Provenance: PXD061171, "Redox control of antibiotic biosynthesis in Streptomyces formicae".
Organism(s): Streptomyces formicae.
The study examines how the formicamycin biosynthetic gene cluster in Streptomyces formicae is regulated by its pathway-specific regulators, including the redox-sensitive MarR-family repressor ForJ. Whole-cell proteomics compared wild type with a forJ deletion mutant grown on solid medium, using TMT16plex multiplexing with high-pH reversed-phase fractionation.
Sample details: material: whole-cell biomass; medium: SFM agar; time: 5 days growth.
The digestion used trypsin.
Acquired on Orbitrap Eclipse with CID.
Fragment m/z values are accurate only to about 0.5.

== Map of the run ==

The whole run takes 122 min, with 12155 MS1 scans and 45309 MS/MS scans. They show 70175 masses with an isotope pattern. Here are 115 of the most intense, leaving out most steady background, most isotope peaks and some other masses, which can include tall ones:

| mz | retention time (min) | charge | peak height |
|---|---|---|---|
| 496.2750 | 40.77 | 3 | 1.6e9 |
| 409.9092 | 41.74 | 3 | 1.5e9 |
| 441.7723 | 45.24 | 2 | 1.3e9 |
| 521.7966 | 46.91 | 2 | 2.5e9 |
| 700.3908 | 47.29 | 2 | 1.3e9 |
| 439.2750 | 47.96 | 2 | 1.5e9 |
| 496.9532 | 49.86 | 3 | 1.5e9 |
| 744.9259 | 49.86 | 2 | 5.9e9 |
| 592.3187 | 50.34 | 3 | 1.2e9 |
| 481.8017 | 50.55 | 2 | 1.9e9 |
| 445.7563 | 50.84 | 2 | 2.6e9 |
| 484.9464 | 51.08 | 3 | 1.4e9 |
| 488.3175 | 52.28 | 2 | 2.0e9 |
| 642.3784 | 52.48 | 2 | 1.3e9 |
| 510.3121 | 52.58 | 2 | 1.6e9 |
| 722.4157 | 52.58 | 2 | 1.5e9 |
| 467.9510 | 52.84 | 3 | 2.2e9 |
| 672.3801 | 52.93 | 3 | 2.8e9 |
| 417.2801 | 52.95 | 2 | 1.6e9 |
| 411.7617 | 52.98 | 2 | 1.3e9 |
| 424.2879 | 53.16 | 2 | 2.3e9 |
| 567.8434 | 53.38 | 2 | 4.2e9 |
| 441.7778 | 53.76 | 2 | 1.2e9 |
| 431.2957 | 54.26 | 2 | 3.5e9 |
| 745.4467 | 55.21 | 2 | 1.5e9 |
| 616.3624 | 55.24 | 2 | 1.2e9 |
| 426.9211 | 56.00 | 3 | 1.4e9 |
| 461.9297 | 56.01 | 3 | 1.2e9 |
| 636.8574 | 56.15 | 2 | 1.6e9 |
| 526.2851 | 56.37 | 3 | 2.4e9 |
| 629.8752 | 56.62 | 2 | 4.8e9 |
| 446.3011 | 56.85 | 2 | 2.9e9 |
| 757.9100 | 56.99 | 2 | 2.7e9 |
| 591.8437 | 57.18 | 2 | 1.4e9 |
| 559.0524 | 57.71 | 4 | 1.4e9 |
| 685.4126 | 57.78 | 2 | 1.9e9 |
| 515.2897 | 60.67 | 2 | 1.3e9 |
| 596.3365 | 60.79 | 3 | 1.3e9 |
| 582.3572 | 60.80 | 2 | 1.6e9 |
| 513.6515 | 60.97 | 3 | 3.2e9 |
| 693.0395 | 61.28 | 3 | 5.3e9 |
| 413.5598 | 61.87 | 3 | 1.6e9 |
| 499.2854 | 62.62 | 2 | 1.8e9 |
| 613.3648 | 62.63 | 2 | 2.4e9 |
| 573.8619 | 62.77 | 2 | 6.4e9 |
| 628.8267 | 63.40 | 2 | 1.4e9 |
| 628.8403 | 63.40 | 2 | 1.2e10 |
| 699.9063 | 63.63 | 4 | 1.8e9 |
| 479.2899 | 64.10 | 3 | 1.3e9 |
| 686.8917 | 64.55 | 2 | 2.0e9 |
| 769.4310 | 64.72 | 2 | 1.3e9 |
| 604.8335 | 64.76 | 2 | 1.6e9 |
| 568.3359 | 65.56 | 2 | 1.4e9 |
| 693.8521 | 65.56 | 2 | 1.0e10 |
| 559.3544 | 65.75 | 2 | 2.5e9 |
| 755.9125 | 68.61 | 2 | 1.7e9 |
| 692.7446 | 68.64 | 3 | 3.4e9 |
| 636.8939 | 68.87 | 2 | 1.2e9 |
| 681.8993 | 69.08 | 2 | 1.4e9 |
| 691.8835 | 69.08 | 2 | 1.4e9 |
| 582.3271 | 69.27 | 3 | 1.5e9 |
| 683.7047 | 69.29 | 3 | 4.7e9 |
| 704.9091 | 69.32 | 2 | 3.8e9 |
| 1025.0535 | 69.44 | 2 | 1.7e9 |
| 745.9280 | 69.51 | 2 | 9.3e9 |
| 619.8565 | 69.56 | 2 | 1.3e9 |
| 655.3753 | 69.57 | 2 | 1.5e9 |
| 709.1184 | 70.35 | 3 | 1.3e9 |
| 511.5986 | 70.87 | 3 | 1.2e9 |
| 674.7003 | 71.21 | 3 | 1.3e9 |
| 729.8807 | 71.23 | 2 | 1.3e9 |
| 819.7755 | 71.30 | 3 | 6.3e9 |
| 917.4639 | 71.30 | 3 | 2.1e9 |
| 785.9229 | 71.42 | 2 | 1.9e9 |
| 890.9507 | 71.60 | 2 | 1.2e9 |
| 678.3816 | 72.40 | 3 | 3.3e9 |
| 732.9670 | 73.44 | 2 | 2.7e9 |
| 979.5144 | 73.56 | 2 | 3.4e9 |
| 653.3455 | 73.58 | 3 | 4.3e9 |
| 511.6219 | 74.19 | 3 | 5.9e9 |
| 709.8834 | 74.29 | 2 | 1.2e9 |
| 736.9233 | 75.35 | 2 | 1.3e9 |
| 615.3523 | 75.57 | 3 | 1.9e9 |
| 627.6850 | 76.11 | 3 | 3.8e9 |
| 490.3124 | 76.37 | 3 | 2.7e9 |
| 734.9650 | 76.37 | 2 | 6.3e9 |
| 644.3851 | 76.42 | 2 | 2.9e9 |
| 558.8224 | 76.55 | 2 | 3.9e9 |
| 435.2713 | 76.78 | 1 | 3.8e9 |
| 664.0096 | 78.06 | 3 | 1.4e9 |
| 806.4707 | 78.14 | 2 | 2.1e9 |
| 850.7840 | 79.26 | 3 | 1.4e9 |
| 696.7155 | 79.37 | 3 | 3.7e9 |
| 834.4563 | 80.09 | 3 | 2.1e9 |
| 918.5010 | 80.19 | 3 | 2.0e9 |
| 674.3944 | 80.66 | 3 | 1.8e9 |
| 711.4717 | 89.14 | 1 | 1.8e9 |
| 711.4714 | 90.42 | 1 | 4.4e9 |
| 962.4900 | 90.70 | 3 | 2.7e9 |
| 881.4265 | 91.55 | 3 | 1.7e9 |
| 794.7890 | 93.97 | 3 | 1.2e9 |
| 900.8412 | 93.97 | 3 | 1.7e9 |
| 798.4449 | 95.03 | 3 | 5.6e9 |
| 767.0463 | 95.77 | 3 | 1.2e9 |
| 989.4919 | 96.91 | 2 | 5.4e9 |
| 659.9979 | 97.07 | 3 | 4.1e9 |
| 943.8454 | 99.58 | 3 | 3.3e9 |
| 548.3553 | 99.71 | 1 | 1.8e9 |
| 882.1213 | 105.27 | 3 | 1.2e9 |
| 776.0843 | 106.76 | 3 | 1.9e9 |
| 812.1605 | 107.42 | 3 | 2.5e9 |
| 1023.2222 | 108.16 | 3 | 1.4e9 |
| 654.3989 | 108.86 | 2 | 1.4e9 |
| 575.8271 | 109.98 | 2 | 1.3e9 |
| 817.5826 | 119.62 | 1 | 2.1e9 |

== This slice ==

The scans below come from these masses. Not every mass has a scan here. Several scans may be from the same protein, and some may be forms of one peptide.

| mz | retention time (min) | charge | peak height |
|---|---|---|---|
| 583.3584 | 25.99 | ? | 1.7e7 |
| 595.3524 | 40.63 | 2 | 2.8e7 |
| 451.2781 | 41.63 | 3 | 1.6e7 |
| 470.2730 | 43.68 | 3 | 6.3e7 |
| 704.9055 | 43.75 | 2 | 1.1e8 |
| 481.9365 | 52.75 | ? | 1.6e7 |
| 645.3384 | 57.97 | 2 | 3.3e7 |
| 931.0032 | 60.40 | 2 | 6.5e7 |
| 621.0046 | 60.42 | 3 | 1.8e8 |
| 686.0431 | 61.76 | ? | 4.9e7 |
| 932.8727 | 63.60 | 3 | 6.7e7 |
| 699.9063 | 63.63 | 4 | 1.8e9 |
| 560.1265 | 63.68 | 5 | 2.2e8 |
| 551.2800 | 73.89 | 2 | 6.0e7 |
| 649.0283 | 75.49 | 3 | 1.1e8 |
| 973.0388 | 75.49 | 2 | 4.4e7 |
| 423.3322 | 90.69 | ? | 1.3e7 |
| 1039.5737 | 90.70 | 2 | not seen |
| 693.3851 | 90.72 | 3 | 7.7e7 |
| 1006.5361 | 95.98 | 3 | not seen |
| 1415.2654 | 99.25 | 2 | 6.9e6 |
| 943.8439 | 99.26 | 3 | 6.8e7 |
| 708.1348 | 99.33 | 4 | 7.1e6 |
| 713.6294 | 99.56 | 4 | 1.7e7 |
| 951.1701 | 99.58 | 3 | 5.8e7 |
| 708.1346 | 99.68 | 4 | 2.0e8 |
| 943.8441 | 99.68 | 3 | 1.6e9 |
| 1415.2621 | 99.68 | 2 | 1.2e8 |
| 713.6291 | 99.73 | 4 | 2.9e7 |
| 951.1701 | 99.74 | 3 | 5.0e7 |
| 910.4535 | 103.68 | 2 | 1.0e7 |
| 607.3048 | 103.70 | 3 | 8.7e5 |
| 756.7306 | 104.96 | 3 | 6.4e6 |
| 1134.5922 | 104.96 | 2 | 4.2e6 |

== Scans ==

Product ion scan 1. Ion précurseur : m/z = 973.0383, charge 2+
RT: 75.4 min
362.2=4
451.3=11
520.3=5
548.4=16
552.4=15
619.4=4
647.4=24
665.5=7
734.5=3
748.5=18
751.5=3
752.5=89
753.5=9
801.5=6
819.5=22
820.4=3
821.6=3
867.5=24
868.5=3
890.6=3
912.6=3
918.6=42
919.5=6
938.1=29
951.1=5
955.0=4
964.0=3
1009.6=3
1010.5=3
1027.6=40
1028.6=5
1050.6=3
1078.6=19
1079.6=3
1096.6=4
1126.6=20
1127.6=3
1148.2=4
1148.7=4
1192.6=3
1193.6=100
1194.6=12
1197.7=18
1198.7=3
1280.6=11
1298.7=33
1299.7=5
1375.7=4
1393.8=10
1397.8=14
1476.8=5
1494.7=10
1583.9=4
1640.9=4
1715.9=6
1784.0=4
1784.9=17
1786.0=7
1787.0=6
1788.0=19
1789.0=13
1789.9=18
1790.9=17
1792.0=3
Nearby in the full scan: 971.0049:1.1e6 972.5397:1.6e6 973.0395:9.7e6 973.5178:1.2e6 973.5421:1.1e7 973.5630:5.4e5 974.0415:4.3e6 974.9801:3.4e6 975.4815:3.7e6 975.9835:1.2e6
Matched peaks: 451.3: y1 +K(+304.21), 552.4: y2 +T, 665.5: y3 +I, 752.5: y4 +S, 867.5: y5 +N(+0.98), 1027.6: y6 +C(+57.02), 1126.6: y7 +V, 1197.7: y8 +A, 1298.7: y9 +T, 1397.8: y10 +V, 1583.9: y11 +W, 362.2: b1 +(+304.21)-G, 548.4: b2 +W, 647.4: b3 +V, 748.5: b4 +T, 819.5: b5 +A, 918.6: b6 +V, 1078.6: b7 +C(+57.02), 1193.6: b8 +N(+0.98), 1280.6: b9 +S, 1393.8: b10 +I, 1494.7: b11 +T, 734.5: y4-H2O, 1009.6: y6-H2O, 801.5: b5-H2O, 1375.7: b10-H2O, 1476.8: b11-H2O, 520.3: a2, 619.4: a3, 890.6: a6, 1050.6: a7, 964.0: precursor-H2O++, 753.5: y4 M+1, 820.4: b5 M+1, 868.5: y5 M+1, 919.5: b6 M+1, 1028.6: y6 M+1, 1079.6: b7 M+1, 1127.6: y7 M+1, 1194.6: b8 M+1, 1198.7: y8 M+1, 1299.7: y9 M+1
Ranking:
1. (+304.21)-GWVTAVC(+57.02)N(+0.98)SITK(+304.21) [0.99]

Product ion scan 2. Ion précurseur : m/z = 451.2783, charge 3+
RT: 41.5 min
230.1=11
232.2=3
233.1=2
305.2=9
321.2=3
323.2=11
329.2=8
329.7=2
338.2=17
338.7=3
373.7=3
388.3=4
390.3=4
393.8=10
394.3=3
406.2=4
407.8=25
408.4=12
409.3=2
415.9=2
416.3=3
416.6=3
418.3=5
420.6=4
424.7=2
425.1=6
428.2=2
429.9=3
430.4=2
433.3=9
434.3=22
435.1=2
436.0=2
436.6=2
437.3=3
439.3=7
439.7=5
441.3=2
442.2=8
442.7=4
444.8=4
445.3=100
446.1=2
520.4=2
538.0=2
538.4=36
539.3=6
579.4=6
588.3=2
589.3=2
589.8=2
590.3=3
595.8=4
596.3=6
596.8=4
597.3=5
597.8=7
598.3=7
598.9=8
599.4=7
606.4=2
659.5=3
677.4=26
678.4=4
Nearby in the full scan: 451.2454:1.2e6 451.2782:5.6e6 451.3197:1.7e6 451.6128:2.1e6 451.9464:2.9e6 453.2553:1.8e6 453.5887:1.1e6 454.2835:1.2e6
Matched peaks: 538.4: y2 +SK(+304.21), 338.2: y3++ +H, 406.2: b1 +(+304.21)-T, 606.4: b3 +LS, 677.4: b4 +A, 407.8: b5++ +H, 433.3: y1-H2O, 434.3: y1-NH3, 442.2: b6-H2O++, 445.3: precursor-H2O+++, 539.3: y2 M+1, 678.4: b4 M+1
Ranking:
1. (+304.21)-TLSAHSK(+304.21) [0.85]
2. something unlisted [0.15]

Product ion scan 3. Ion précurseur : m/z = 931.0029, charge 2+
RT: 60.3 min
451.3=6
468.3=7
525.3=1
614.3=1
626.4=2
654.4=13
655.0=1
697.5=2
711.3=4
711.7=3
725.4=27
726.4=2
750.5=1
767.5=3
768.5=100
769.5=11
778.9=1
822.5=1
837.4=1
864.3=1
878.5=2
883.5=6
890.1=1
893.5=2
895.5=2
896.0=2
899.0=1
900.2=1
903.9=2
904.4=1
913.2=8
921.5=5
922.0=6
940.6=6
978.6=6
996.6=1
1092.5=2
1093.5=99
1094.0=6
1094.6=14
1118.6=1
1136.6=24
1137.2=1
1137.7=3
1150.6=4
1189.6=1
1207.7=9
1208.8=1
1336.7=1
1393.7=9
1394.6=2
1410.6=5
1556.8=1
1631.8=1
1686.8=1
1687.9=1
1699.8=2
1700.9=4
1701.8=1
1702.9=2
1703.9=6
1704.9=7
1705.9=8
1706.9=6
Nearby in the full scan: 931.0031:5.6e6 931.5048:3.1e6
Matched peaks: 451.3: y1 +K(+304.21), 768.5: y4 +GPY, 883.5: y5 +N(+0.98), 940.6: y6 +G, 1136.6: y8 +PV, 1207.7: y9 +A, 1393.7: y11 +GE, 468.3: b1 +(+304.21)-Y, 654.4: b3 +GE, 725.4: b4 +A, 921.5: b6 +PV, 978.6: b7 +G, 1093.5: b8 +N(+0.98), 1150.6: b9 +G, 1410.6: b11 +PY, 893.5: a6, 922.0: precursor-H2O++, 726.4: b4 M+1, 769.5: y4 M+1, 1208.8: y9 M+1, 1394.6: y11 M+1
Ranking:
1. (+304.21)-YGEAPVGN(+0.98)GPYK(+304.21) [0.99]

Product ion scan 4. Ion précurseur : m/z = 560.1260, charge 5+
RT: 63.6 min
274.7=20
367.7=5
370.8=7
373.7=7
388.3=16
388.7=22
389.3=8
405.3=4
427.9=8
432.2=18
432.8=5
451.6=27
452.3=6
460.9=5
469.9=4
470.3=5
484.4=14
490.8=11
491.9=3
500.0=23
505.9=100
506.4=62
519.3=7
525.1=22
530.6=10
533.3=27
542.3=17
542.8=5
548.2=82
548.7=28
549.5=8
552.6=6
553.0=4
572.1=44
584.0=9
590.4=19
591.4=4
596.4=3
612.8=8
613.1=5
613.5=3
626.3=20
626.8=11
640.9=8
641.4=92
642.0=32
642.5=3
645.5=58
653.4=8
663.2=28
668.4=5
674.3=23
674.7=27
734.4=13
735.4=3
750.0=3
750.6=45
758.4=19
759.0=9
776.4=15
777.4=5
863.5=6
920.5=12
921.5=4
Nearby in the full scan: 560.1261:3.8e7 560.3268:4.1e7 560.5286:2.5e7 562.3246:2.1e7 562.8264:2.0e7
Matched peaks: 548.2: y2 +PK(+304.21), 274.7: y2++, 641.4: y6++, 572.1: y7+++ +K(+304.21), 645.5: y9+++ +GY, 674.7: y10+++ +S, 519.3: b2 +(+304.21)-VD, 590.4: b3 +A, 776.4: b4 +W, 863.5: b5 +S, 920.5: b6 +G, 542.3: b7++ +Y, 750.6: b12+++, 533.3: b7-H2O++, 758.4: b8++ or b4-H2O, 591.4: b3 M+1, 777.4: b4 M+1, 921.5: b6 M+1
Ranking:
1. (+304.21)-VDAWSGYK(+304.21)GEDK(+304.21)PK(+304.21) [0.99]

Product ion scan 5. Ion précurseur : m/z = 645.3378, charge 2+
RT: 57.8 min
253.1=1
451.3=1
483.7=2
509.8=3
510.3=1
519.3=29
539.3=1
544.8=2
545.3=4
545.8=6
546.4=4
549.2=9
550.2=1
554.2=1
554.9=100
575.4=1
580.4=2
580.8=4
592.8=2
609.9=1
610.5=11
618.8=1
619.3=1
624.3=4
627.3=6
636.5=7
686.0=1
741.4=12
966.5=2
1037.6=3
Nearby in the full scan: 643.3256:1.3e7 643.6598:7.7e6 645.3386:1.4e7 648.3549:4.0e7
Matched peaks: 253.1: y2 +AY, 549.2: y5 +PQA, 539.3: b2 +(+304.21)-AY, 741.4: b4 +TT, 966.5: b6 +PQ, 1037.6: b7 +A, 636.5: precursor-H2O++, 550.2: y5 M+1
Ranking:
1. (+304.21)-AYTTPQAAY [0.85]
2. something unlisted [0.15]

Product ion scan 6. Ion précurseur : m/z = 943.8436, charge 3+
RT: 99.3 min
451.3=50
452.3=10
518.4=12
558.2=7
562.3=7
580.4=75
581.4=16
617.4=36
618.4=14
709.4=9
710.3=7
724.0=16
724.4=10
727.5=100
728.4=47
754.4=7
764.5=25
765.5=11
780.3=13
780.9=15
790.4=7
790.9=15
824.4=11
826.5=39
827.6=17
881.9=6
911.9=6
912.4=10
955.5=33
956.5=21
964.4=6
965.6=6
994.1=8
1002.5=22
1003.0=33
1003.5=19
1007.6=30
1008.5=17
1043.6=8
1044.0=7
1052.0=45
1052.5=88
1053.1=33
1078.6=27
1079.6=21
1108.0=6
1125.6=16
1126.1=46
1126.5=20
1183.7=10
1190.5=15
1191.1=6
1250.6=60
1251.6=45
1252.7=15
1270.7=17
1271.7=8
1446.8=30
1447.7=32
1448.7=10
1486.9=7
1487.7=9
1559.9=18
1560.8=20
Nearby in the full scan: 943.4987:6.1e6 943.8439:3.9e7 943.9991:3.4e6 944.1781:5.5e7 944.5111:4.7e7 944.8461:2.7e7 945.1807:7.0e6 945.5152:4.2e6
Matched peaks: 451.3: y1 +K(+304.21), 580.4: y2 +E, 727.5: y3 +F, 826.5: y4 +V, 955.5: y5 +E, 1183.7: y7 +DI, 1270.7: y8 +S, 790.9: y11++ +PVL, 912.4: y14++ +AGD, 518.4: b2 +(+304.21)-NV, 617.4: b3 +V, 764.5: b4 +F, 1007.6: b6 +DQ, 1078.6: b7 +A, 1250.6: b9 +GD, 1446.8: b11 +PV, 724.0: b11++, 1559.9: b12 +L, 780.9: b12++, 824.4: b13++ +S, 1002.5: b16++ +DIE, 1052.5: b17++ +V, 1126.1: b18++ +F, 1190.5: b19++ +E, 562.3: y2-H2O, 709.4: y3-H2O, 452.3: y1 M+1, 581.4: y2 M+1, 618.4: b3 M+1, 728.4: y3 M+1, 765.5: b4 M+1, 827.6: y4 M+1, 956.5: y5 M+1, 1008.5: b6 M+1, 1079.6: b7 M+1, 1251.6: b9 M+1, 1271.7: y8 M+1, 1447.7: b11 M+1, 1560.8: b12 M+1
Ranking:
1. (+304.21)-NVVFDQAGDPVLSDIEVFEK(+304.21) [0.99]

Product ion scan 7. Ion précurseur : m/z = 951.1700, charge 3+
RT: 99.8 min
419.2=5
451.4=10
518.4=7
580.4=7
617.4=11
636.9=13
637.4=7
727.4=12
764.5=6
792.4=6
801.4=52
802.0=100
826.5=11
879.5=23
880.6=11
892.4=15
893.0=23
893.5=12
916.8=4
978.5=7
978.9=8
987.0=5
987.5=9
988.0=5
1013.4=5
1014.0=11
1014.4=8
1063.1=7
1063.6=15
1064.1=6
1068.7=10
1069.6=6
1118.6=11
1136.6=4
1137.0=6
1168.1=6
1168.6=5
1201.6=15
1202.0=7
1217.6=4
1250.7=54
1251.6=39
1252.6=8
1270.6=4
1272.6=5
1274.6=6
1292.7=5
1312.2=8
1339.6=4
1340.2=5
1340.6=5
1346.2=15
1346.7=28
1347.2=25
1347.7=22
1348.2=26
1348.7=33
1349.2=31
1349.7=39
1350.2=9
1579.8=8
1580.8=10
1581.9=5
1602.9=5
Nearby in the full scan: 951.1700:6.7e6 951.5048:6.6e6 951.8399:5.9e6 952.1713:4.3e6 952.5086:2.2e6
Compared with scan 6, this peptide measures about 21.98 Da heavier. The peaks in common include scan 6's b2, b3, b4, b9, y1, y2, y3 and y4. Moved by the same mass, divided by the ion's charge: that scan's b16++ to 1014.0, b17++ to 1063.1, b19++ to 1201.6, y8 to 1292.7.
Matched peaks: 451.4: y1 +K(+304.21), 580.4: y2 +E, 727.4: y3 +F, 826.5: y4 +V, 1068.7: y6 +IE, 1292.7: y8 +SD(+21.98), 801.4: y11++ +PVL, 987.5: y15++, 1168.1: y18++ +VFD, 1217.6: y19++ +V, 419.2: b1 +(+304.21)-N, 518.4: b2 +V, 617.4: b3 +V, 764.5: b4 +F, 879.5: b5 +D, 1250.7: b9, 892.4: b14++, 1014.0: b16++ +IE, 1063.1: b17++ +V, 1136.6: b18++ +F, 1201.6: b19++ +E, 1274.6: y8-H2O, 880.6: b5 M+1, 1069.6: y6 M+1, 1251.6: b9 M+1
Ranking:
1. (+304.21)-NVVFDQAGDPVLSDIEVFEK(+304.21) plus a sodium ion in place of a proton (+21.982 Da), site not determined [0.90]

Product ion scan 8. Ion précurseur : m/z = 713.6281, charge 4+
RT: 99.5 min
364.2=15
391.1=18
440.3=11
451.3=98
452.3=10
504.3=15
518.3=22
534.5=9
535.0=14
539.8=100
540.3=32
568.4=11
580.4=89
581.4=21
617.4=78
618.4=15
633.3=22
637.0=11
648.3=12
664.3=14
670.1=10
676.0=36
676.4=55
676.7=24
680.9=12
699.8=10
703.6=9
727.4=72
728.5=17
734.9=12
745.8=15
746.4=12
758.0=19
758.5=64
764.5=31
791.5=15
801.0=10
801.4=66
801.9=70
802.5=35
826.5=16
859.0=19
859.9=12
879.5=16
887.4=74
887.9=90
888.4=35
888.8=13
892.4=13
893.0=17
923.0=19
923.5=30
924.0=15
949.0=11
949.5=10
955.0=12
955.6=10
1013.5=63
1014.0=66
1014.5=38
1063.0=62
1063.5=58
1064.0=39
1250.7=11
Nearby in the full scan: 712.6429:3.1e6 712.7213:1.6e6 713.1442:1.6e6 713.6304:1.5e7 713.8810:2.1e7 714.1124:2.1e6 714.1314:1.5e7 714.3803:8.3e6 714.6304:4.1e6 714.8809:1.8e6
Matched peaks: no assignments
Ranking: not identified

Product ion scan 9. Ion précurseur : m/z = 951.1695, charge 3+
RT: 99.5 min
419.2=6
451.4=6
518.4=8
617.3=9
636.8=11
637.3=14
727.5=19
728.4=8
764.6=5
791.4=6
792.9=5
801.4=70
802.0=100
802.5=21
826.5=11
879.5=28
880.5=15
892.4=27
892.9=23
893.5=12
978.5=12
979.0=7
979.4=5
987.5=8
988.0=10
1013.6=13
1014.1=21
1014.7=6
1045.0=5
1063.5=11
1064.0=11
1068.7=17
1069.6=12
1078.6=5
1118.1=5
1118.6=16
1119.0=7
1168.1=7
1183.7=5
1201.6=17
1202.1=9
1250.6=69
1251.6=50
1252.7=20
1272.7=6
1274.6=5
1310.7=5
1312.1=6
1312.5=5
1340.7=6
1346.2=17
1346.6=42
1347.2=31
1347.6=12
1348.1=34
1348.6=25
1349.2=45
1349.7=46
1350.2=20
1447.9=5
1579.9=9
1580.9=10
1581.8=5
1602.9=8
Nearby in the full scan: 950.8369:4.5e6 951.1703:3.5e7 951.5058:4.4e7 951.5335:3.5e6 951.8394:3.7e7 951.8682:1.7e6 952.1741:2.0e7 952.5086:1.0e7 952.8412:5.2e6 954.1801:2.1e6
Matched peaks: no assignments
Ranking: no reliable match

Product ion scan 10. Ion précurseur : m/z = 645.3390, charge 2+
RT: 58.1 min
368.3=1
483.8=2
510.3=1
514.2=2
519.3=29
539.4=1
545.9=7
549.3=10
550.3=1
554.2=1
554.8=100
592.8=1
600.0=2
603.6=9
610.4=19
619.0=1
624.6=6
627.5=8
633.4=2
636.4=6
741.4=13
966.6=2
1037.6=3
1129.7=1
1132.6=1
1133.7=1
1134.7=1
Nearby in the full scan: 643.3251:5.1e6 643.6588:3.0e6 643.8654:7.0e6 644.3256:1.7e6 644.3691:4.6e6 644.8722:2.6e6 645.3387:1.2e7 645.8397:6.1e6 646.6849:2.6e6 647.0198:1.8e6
The same precursor as scan 5 and at about the same time. The peaks in common include scan 5's b2, b4, b6, b7 and y5.
Matched peaks: 549.3: y5, 539.4: b2 +(+304.21)-AY, 741.4: b4 +TT, 966.6: b6 +PQ, 1037.6: b7 +A, 636.4: precursor-H2O++, 550.3: y5 M+1
Ranking:
1. (+304.21)-AYTTPQAAY [0.90]

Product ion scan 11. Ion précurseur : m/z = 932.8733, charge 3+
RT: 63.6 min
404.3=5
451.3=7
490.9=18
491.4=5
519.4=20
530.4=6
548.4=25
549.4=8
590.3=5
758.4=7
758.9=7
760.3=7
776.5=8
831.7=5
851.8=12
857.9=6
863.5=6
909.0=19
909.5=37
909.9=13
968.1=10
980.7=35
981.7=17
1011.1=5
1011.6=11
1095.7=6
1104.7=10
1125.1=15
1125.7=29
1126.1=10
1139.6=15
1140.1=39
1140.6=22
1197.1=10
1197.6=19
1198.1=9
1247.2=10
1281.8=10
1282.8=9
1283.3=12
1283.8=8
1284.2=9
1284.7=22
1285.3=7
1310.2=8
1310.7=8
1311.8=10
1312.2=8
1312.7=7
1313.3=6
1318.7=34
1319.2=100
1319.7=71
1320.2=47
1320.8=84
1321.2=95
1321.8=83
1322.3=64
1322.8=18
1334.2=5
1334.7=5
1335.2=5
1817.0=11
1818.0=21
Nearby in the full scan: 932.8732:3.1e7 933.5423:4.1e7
The same neutral mass as scan 4, at another charge and at about the same time. The peaks in common include scan 4's b2, b3, b4, b5 and y2.
Matched peaks: 451.3: y1 +K(+304.21), 548.4: y2 +P, 980.7: y3 +K(+304.21), 490.9: y3++, 1095.7: y4 +D, 1281.8: y6 +GE, 857.9: y7++ +K(+304.21), 1011.6: y10++ +SGY, 1140.1: y12++ +AW, 760.3: y12+++, 1197.6: y13++ +D, 404.3: b1 +(+304.21)-V, 519.4: b2 +D, 590.3: b3 +A, 776.5: b4 +W, 863.5: b5 +S, 851.8: b10++, 1817.0: b11 +D, 909.0: b11++, 1125.1: b12++ +K(+304.21), 530.4: y2-H2O, 491.4: a2, 549.4: y2 M+1, 981.7: y3 M+1, 1282.8: y6 M+1
Ranking:
1. (+304.21)-VDAWSGYK(+304.21)GEDK(+304.21)PK(+304.21) [0.90]

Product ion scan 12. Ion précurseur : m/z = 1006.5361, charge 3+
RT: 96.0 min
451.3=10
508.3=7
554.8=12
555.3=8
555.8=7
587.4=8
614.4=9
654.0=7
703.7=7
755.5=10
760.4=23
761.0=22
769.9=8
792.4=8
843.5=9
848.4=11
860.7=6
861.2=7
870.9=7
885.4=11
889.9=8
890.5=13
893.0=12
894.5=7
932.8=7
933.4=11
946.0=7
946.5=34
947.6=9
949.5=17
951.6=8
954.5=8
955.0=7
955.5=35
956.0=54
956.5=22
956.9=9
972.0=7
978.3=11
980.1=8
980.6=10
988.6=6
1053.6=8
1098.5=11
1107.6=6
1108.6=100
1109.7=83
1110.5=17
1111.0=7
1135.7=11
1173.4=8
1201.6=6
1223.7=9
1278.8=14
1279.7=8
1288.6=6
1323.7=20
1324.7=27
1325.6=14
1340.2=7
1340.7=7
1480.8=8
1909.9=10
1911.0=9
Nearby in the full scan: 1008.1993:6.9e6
Matched peaks: 451.3: y1 +K(+304.21), 614.4: y2 +Y, 848.4: y4 +YA, 1108.6: y6 +PY, 554.8: y6++, 1278.8: y8 +GI, 954.5: y14++, 1324.7: b9, 769.9: b11++ +TL, 870.9: b13++ +NS, 1909.9: b15 +GI, 955.5: b15++, 761.0: b11-H2O++, 889.9: b14-H2O++, 946.5: b15-H2O++ or b6-NH3, 1109.7: y6 M+1, 1279.7: y8 M+1, 1325.6: b9 M+1, 1911.0: b15 M+1
Ranking:
1. (+304.21)-VVDEN(+0.98)TFTITLNSGIPYYAYK(+304.21) [0.55]
2. (+304.21)-VVDENTFTITLN(+0.98)SGIPYYAYK(+304.21) [0.20]
3. something unlisted [0.25]

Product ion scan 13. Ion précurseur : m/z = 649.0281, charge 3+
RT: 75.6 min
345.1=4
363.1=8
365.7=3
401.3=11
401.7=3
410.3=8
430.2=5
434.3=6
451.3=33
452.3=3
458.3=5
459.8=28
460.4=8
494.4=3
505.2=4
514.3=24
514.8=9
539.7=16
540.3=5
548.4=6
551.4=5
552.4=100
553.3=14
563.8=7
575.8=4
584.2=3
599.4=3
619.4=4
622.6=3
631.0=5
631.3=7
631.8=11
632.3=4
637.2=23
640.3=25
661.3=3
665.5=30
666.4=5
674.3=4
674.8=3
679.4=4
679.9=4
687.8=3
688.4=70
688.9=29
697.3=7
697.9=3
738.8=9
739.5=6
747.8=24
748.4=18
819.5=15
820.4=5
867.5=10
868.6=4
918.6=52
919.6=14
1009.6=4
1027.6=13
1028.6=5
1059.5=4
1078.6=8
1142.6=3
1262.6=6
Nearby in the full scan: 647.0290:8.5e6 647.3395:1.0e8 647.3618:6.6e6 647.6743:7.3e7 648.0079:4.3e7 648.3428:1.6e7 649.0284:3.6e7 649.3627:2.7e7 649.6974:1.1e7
Same neutral mass as scan 1, at another charge and at about the same time. Shared peaks include that scan's b5, b6, b7, y1, y2, y3, y5 and y6.
Matched peaks: 451.3: y1 +K(+304.21), 552.4: y2 +T, 665.5: y3 +I, 867.5: y5 +N(+0.98)S, 1027.6: y6 +C(+57.02), 514.3: y6++, 563.8: y7++ +V, 599.4: y8++ +A, 548.4: b2 +(+304.21)-GW, 819.5: b5 +VTA, 410.3: b5++, 918.6: b6 +V, 459.8: b6++, 1078.6: b7 +C(+57.02), 539.7: b7++, 747.8: b11++, 1009.6: y6-H2O, 1262.6: b9-H2O, 631.8: b9-H2O++, 688.4: b10-H2O++, 738.8: b11-H2O++, 619.4: a3, 452.3: y1 M+1, 553.3: y2 M+1, 666.4: y3 M+1, 820.4: b5 M+1, 868.6: y5 M+1, 919.6: b6 M+1, 1028.6: y6 M+1
Ranking:
1. (+304.21)-GWVTAVC(+57.02)N(+0.98)SITK(+304.21) [0.85]
2. something unlisted [0.15]

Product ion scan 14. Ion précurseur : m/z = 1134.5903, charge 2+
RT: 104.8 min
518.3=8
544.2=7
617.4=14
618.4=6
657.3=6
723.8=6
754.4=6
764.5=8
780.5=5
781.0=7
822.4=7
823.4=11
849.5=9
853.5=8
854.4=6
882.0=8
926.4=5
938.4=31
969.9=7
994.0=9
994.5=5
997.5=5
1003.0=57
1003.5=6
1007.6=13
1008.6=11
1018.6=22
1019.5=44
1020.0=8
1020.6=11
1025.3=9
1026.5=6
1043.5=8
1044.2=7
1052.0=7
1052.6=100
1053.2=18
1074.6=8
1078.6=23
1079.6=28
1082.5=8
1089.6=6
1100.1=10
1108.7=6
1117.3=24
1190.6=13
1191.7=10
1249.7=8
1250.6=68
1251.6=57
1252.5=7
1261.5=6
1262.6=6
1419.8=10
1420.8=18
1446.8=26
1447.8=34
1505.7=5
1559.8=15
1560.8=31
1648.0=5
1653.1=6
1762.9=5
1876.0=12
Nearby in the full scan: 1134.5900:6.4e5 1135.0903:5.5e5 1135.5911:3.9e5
Against scan 6, this peptide measures about 561.34 Da lighter. Recurring here: scan 6's b2, b3, b4, b6, b7, b9, b11 and b12.
Matched peaks: 822.4: y7, 1018.6: y9 +PV, 1190.6: y11 +GD, 1261.5: y12 +A, 518.3: b2 +(+304.21)-NV, 617.4: b3 +V, 764.5: b4 +F, 1007.6: b6 +DQ, 1078.6: b7 +A, 1250.6: b9 +GD, 1446.8: b11 +PV, 1559.8: b12 +L, 618.4: b3 M+1, 1008.6: b6 M+1, 1191.7: y11 M+1, 1251.6: b9 M+1
Ranking:
1. (+304.21)-NVVFDQAGDPVLSDIEVF [0.90]

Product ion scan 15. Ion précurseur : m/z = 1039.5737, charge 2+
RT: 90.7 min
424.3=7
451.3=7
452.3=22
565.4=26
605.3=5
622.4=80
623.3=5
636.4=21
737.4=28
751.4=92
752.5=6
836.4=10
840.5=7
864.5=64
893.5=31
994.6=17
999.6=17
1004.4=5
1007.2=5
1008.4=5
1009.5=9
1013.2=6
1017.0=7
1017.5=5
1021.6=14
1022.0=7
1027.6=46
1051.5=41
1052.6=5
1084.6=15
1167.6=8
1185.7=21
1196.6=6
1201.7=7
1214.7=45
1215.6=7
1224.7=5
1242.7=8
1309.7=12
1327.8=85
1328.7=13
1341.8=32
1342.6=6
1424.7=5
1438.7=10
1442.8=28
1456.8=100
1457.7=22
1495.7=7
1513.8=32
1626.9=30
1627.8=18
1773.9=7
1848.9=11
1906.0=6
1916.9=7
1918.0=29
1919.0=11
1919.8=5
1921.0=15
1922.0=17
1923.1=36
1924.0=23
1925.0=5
Matched peaks: 451.3: y1 +K(+304.21), 622.4: y3 +GN, 737.4: y4 +D, 836.4: y5 +V, 893.5: y6 +G, 994.6: y7 +T, 1051.5: y8 +G, 1214.7: y9 +Y, 1327.8: y10 +L, 1442.8: y11 +D, 1513.8: y12 +A, 1626.9: y13 +L, 452.3: b1 +(+304.21)-F, 636.4: b3 +LA, 751.4: b4 +D, 864.5: b5 +L, 1027.6: b6 +Y, 1084.6: b7 +G, 1185.7: b8 +T, 1242.7: b9 +G, 1341.8: b10 +V, 1456.8: b11 +D, 605.3: y3-NH3, 1196.6: y9-H2O, 1309.7: y10-H2O, 1424.7: y11-H2O, 1009.5: b6-H2O, 1167.6: b8-H2O, 1224.7: b9-H2O, 1438.7: b11-H2O, 424.3: a1, 999.6: a6, 565.4: y2 or b2, 623.3: y3 M+1, 752.5: b4 M+1, 1052.6: y8 M+1, 1215.6: y9 M+1, 1328.7: y10 M+1, 1342.6: b10 M+1, 1457.7: b11 M+1
Ranking:
1. (+304.21)-FLADLYGTGVDGNK(+304.21) [0.99]

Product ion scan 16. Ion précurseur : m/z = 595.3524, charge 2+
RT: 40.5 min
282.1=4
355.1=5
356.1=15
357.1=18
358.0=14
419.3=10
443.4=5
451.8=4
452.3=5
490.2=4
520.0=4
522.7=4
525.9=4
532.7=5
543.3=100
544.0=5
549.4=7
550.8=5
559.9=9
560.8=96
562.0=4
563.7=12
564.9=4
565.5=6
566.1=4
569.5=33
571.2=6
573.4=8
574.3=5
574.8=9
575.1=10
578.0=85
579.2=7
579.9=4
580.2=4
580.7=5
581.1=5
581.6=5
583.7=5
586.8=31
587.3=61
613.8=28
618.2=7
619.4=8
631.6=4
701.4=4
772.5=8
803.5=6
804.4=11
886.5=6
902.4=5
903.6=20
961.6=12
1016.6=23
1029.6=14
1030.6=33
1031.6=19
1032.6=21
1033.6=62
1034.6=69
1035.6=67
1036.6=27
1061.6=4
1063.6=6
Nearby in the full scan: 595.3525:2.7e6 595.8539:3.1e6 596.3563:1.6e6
Matched peaks: 419.3: b1 +(+304.21)-N, 490.2: b2 +A, 618.2: b3 +Q, 803.5: b5 +GQ, 902.4: b6 +V, 586.8: precursor-H2O++, 587.3: precursor-NH3++
Ranking:
1. (+304.21)-NAQGQVLR [0.30]
2. (+304.21)-ALDPASRR [0.10]
3. something unlisted [0.60]

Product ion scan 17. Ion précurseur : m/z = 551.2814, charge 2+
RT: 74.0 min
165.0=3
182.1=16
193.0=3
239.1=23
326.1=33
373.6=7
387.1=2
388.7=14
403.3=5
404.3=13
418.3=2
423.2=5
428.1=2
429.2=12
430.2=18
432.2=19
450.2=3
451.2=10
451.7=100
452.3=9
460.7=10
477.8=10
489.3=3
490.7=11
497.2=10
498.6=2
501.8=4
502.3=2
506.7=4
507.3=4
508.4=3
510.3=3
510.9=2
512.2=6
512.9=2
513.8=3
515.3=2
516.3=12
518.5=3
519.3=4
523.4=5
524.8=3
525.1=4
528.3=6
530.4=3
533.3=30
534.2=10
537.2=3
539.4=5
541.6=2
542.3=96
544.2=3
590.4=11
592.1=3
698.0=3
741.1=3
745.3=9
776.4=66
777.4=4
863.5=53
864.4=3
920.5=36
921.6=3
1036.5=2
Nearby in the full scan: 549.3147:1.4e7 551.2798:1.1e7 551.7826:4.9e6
Against scan 4, the neutral mass is about 1695.05 Da lighter. Shared peaks include that scan's b2, b3, b4, b5 and b6.
Matched peaks: 182.1: y1 +Y, 239.1: y2 +G, 326.1: y3 +S, 512.2: y4 +W, 404.3: b1 +(+304.21)-V, 519.3: b2 +D, 590.4: b3 +A, 776.4: b4 +W, 863.5: b5 +S, 920.5: b6 +G, 542.3: precursor-H2O++, 777.4: b4 M+1, 864.4: b5 M+1, 921.6: b6 M+1
Ranking:
1. (+304.21)-VDAWSGY [0.99]

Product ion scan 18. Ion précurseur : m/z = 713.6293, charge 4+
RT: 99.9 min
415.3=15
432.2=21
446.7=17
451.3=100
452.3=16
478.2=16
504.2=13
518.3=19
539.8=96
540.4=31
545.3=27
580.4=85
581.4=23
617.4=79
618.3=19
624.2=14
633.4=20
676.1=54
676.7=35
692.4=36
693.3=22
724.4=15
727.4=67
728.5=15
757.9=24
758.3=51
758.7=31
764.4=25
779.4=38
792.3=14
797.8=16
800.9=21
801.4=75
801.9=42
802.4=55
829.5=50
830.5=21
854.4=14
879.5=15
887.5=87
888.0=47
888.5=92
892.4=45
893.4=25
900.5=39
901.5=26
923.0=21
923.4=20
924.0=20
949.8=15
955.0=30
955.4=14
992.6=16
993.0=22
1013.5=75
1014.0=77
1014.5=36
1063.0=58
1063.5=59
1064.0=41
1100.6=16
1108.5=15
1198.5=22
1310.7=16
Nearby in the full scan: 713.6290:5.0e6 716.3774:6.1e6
The same neutral mass as scan 7, at another charge and at about the same time. Recurring here: that scan's b5, b14++, b16++, b17++, y1, y2, y3 and y11++.
Matched peaks: 451.3: y1 +K(+304.21), 580.4: y2 +E, 727.4: y3 +F, 955.4: y5 +EV, 478.2: y5++, 801.4: y11++, 887.5: y13++ +GD, 923.0: y14++ +A, 518.3: b2 +(+304.21)-NV, 617.4: b3 +V, 764.4: b4 +F, 879.5: b5 +D, 724.4: b11++, 892.4: b14++ +LSD(+21.98), 1014.0: b16++ +IE, 1063.5: b17++ +V, 452.3: y1 M+1, 581.4: y2 M+1, 618.3: b3 M+1, 728.5: y3 M+1
Ranking:
1. (+304.21)-NVVFDQAGDPVLSDIEVFEK(+304.21) and a sodium ion in place of a proton (+21.982 Da), position not fixed by the fragments [0.90]

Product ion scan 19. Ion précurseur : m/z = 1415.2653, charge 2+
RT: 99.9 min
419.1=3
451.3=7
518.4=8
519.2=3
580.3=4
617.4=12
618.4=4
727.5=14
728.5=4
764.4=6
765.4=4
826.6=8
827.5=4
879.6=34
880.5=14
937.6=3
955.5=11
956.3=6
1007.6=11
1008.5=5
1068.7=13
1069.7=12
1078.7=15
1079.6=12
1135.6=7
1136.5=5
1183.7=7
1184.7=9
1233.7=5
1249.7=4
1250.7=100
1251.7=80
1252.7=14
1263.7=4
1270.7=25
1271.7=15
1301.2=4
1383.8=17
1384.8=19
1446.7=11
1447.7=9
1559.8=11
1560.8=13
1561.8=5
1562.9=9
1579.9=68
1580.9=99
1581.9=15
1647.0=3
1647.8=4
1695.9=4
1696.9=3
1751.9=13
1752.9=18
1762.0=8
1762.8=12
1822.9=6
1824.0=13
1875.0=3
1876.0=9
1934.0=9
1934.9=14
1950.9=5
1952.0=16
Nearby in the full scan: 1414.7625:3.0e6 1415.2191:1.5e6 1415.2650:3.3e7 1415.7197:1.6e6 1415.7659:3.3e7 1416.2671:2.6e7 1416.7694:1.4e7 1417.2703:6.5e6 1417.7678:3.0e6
The same neutral mass as scan 6, at another charge. Shared peaks include that scan's b12, y1, y2, y3, y4, y5, y7 and y8.
Matched peaks: 451.3: y1 +K(+304.21), 580.3: y2 +E, 727.5: y3 +F, 826.6: y4 +V, 955.5: y5 +E, 1068.7: y6 +I, 1183.7: y7 +D, 1270.7: y8 +S, 1383.8: y9 +L, 1579.9: y11 +PV, 1751.9: y13 +GD, 1822.9: y14 +A, 1950.9: y15 +Q, 518.4: b2 +(+304.21)-NV, 617.4: b3 +V, 764.4: b4 +F, 879.6: b5 +D, 1007.6: b6 +Q, 1078.7: b7 +A, 1135.6: b8 +G, 1250.7: b9 +D, 1446.7: b11 +PV, 1559.8: b12 +L, 1647.0: b13 +S, 1762.0: b14 +D, 1875.0: b15 +I, 937.6: y5-H2O, 1562.9: y11-NH3, 1934.0: y15-NH3, 1233.7: b9-NH3, 519.2: b2 M+1, 618.4: b3 M+1, 728.5: y3 M+1, 765.4: b4 M+1, 827.5: y4 M+1, 880.5: b5 M+1, 956.3: y5 M+1, 1008.5: b6 M+1, 1079.6: b7 M+1, 1136.5: b8 M+1, 1251.7: b9 M+1, 1271.7: y8 M+1, 1447.7: b11 M+1, 1560.8: b12 M+1
Ranking:
1. (+304.21)-NVVFDQAGDPVLSDIEVFEK(+304.21) [0.99]

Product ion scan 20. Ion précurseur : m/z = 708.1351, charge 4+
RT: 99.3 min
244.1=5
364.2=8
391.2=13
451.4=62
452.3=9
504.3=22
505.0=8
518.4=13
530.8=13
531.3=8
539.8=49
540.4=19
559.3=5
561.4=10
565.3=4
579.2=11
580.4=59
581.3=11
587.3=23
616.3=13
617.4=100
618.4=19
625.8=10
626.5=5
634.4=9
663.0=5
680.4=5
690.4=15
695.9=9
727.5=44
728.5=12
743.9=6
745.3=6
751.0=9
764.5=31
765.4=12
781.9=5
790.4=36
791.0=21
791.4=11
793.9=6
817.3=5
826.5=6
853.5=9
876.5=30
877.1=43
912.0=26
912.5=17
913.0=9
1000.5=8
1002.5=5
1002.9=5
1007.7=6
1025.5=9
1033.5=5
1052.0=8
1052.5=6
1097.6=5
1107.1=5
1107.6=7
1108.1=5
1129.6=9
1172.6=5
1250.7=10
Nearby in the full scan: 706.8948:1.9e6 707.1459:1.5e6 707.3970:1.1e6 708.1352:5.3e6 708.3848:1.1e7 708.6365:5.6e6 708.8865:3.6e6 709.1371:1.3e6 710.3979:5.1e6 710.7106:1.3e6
The same neutral mass as scan 6, in a different charge state and at about the same time. The peaks in common include that scan's b9, b16++, y1, y2, y3, y4, y11++ and y14++.
Matched peaks: 451.4: y1 +K(+304.21), 580.4: y2 +E, 727.5: y3 +F, 364.2: y3++, 826.5: y4 +V, 790.4: y11++, 876.5: y13++ +GD, 912.0: y14++ +A, 1033.5: y16++ +DQ, 1107.1: y17++ +F, 518.4: b2 +(+304.21)-NV, 617.4: b3 +V, 764.5: b4 +F, 1007.7: b6 +DQ, 504.3: b6++, 539.8: b7++ +A, 1250.7: b9 +GD, 1002.5: b16++, 1052.0: b17++ +V, 452.3: y1 M+1, 581.3: y2 M+1, 618.4: b3 M+1, 728.5: y3 M+1, 765.4: b4 M+1
Ranking:
1. (+304.21)-NVVFDQAGDPVLSDIEVFEK(+304.21) [0.99]

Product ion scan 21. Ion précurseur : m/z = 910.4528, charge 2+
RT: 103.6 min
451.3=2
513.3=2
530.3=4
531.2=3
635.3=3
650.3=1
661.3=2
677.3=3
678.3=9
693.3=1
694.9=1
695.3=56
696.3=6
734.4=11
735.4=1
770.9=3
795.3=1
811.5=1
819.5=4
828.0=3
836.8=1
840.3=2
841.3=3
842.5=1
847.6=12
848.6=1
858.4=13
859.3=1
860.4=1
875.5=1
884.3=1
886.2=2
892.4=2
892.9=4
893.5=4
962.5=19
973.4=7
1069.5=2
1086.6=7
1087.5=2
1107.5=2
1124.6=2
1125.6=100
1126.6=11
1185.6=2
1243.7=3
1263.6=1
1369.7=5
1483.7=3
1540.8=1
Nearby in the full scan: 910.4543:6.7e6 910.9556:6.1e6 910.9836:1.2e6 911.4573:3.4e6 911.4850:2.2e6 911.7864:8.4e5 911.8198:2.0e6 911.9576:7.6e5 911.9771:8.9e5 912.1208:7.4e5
Matched peaks: 695.3: y6, 858.4: y7 +Y, 973.4: y8 +D, 1086.6: y9 +L, 1185.6: y10 +V, 635.3: b3 +(+304.21)-SGW, 734.4: b4 +V, 847.6: b5 +L, 962.5: b6 +D, 1125.6: b7 +Y, 1369.7: b9 +PF, 1483.7: b10 +N, 1540.8: b11 +G, 677.3: y6-H2O, 678.3: y6-NH3, 841.3: y7-NH3, 1107.5: b7-H2O, 819.5: a5, 696.3: y6 M+1, 735.4: b4 M+1, 842.5: y7-NH3 M+1, 848.6: b5 M+1, 859.3: y7 M+1, 1087.5: y9 M+1, 1126.6: b7 M+1
Ranking:
1. (+304.21)-SGWVLDYPFNGNF [0.99]

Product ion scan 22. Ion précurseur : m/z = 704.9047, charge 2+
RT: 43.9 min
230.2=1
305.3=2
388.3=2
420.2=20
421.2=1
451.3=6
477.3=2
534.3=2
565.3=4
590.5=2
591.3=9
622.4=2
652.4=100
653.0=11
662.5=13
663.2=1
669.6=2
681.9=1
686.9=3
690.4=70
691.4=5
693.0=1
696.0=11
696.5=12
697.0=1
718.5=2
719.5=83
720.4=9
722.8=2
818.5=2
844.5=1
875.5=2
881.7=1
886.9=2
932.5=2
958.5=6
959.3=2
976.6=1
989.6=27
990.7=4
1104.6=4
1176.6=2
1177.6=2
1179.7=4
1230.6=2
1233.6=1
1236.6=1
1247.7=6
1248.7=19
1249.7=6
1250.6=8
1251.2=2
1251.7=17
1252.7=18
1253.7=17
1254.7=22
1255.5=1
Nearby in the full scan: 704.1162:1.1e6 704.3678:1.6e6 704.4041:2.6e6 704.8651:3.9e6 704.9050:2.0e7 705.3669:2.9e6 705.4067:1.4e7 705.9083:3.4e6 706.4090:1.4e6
Matched peaks: 451.3: y1 +K(+304.21), 565.3: y2 +N, 622.4: y3 +G, 719.5: y4 +P, 989.6: y8, 420.2: b1 +(+304.21)-D, 534.3: b3 +GG, 591.3: b4 +G, 690.4: b5 +V, 958.5: b8 +PGN, 662.5: a5, 696.0: precursor-H2O++, 421.2: b1 M+1, 691.4: b5 M+1, 720.4: y4 M+1, 959.3: b8 M+1, 990.7: y8 M+1
Ranking:
1. (+304.21)-DGGGVPGNK(+304.21) [0.99]

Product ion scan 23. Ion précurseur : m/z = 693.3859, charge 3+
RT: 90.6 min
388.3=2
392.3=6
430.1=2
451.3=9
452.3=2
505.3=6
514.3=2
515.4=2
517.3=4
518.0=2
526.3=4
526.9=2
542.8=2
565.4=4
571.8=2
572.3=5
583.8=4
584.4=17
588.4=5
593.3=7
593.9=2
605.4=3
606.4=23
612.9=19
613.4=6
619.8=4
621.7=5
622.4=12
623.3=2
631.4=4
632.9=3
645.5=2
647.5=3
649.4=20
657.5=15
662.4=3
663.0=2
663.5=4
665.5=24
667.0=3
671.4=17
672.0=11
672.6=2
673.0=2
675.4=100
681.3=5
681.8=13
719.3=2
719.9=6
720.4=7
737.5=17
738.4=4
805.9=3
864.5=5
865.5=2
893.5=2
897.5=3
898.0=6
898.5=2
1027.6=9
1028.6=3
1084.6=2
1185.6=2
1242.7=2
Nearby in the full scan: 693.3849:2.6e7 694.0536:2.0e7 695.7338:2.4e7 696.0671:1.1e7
The same neutral mass as scan 15, in a different charge state and at about the same time. Shared peaks include that scan's b6, b7, b8, b9, y1, y3, y4 and y6.
Matched peaks: 451.3: y1 +K(+304.21), 622.4: y3 +GN, 737.5: y4 +D, 893.5: y6 +GV, 526.3: y8++ +GT, 864.5: b5, 1027.6: b6 +Y, 1084.6: b7 +G, 542.8: b7++, 1185.6: b8 +T, 593.3: b8++, 1242.7: b9 +G, 671.4: b10++ +V, 605.4: y3-NH3, 517.3: y8-H2O++, 584.4: b8-H2O++, 612.9: b9-H2O++, 662.4: b10-H2O++, 719.9: b11-H2O++, 623.3: y3 M+1, 738.4: y4 M+1, 865.5: b5 M+1, 1028.6: b6 M+1
Ranking:
1. (+304.21)-FLADLYGTGVDGNK(+304.21) [0.90]

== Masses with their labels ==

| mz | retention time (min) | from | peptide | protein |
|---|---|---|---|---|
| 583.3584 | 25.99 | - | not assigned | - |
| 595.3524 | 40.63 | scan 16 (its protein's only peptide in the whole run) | (+304.21)-NAQGQVLR (only a guess) | GntR-family transcriptional regulator DevA, required for proper development (A0A291QBE5), if the peptide is right (rests on one peptide) |
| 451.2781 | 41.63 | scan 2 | (+304.21)-TLSAHSK(+304.21) | Dipeptide-binding ABC transporter, periplasmic substrate-binding component (A0A291QEU3) |
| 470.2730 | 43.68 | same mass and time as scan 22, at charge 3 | (+304.21)-DGGGVPGNK(+304.21) | Dipeptide-binding ABC transporter, periplasmic substrate-binding component (A0A291QEU3) |
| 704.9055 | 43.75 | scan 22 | (+304.21)-DGGGVPGNK(+304.21) | Dipeptide-binding ABC transporter, periplasmic substrate-binding component (A0A291QEU3) |
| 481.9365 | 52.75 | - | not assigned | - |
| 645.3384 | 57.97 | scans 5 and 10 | (+304.21)-AYTTPQAAY | Dipeptide-binding ABC transporter, periplasmic substrate-binding component (A0A291QEU3) |
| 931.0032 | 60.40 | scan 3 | (+304.21)-YGEAPVGN(+0.98)GPYK(+304.21) | Dipeptide-binding ABC transporter, periplasmic substrate-binding component (A0A291QEU3) |
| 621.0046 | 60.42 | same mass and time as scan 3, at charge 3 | (+304.21)-YGEAPVGN(+0.98)GPYK(+304.21) | Dipeptide-binding ABC transporter, periplasmic substrate-binding component (A0A291QEU3) |
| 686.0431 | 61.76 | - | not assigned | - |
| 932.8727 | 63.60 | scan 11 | (+304.21)-VDAWSGYK(+304.21)GEDK(+304.21)PK(+304.21) | Dipeptide-binding ABC transporter, periplasmic substrate-binding component (A0A291QEU3) |
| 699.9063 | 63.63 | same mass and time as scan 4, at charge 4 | (+304.21)-VDAWSGYK(+304.21)GEDK(+304.21)PK(+304.21) | Dipeptide-binding ABC transporter, periplasmic substrate-binding component (A0A291QEU3) |
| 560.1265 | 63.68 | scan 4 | (+304.21)-VDAWSGYK(+304.21)GEDK(+304.21)PK(+304.21) | Dipeptide-binding ABC transporter, periplasmic substrate-binding component (A0A291QEU3) |
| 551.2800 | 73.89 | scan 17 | (+304.21)-VDAWSGY | Dipeptide-binding ABC transporter, periplasmic substrate-binding component (A0A291QEU3) |
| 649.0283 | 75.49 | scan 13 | (+304.21)-GWVTAVC(+57.02)N(+0.98)SITK(+304.21) | Dipeptide-binding ABC transporter, periplasmic substrate-binding component (A0A291QEU3) |
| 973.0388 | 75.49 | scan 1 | (+304.21)-GWVTAVC(+57.02)N(+0.98)SITK(+304.21) | Dipeptide-binding ABC transporter, periplasmic substrate-binding component (A0A291QEU3) |
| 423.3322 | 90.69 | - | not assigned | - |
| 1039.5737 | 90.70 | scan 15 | (+304.21)-FLADLYGTGVDGNK(+304.21) | Dipeptide-binding ABC transporter, periplasmic substrate-binding component (A0A291QEU3) |
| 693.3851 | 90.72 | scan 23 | (+304.21)-FLADLYGTGVDGNK(+304.21) | Dipeptide-binding ABC transporter, periplasmic substrate-binding component (A0A291QEU3) |
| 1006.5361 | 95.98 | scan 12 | (+304.21)-VVDEN(+0.98)TFTITLNSGIPYYAYK(+304.21) (uncertain) | Dipeptide-binding ABC transporter, periplasmic substrate-binding component (A0A291QEU3), if the peptide is right |
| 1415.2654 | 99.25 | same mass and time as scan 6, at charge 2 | (+304.21)-NVVFDQAGDPVLSDIEVFEK(+304.21) | Dipeptide-binding ABC transporter, periplasmic substrate-binding component (A0A291QEU3) |
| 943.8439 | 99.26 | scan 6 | (+304.21)-NVVFDQAGDPVLSDIEVFEK(+304.21) | Dipeptide-binding ABC transporter, periplasmic substrate-binding component (A0A291QEU3) |
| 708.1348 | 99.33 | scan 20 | (+304.21)-NVVFDQAGDPVLSDIEVFEK(+304.21) | Dipeptide-binding ABC transporter, periplasmic substrate-binding component (A0A291QEU3) |
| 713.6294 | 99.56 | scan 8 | not assigned | - |
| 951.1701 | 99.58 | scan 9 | not assigned | - |
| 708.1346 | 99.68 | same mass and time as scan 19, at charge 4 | (+304.21)-NVVFDQAGDPVLSDIEVFEK(+304.21) | Dipeptide-binding ABC transporter, periplasmic substrate-binding component (A0A291QEU3) |
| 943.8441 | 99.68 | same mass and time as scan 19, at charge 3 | (+304.21)-NVVFDQAGDPVLSDIEVFEK(+304.21) | Dipeptide-binding ABC transporter, periplasmic substrate-binding component (A0A291QEU3) |
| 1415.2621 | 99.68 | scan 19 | (+304.21)-NVVFDQAGDPVLSDIEVFEK(+304.21) | Dipeptide-binding ABC transporter, periplasmic substrate-binding component (A0A291QEU3) |
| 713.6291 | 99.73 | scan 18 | (+304.21)-NVVFDQAGDPVLSDIEVFEK(+304.21) plus a sodium ion in place of a proton (+21.982 Da), site not determined | Dipeptide-binding ABC transporter, periplasmic substrate-binding component (A0A291QEU3) |
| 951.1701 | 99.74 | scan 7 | (+304.21)-NVVFDQAGDPVLSDIEVFEK(+304.21) with a sodium ion in place of a proton (+21.982 Da) (unlocalised) | Dipeptide-binding ABC transporter, periplasmic substrate-binding component (A0A291QEU3) |
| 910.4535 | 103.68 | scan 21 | (+304.21)-SGWVLDYPFNGNF | Dipeptide-binding ABC transporter, periplasmic substrate-binding component (A0A291QEU3) |
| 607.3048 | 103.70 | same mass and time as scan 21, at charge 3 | (+304.21)-SGWVLDYPFNGNF | Dipeptide-binding ABC transporter, periplasmic substrate-binding component (A0A291QEU3) |
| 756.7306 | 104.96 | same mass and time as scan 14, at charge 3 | (+304.21)-NVVFDQAGDPVLSDIEVF | Dipeptide-binding ABC transporter, periplasmic substrate-binding component (A0A291QEU3) |
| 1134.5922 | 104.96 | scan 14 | (+304.21)-NVVFDQAGDPVLSDIEVF | Dipeptide-binding ABC transporter, periplasmic substrate-binding component (A0A291QEU3) |

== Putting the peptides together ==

- Scans 1, 2, 3, 4, 5, 6, 7, 10, 11, 13, 14, 15, 17, 18, 19, 20, 21, 22 and 23: 11 peptides of Dipeptide-binding ABC transporter, periplasmic substrate-binding component (KY5_5211, A0A291QEU3). These scans cover residues 207-218, 230-243, 251-259, 374-382, 395-406, 438-463, 512-518 and 522-541 of its 541 residues. Scan 12 may belong here too.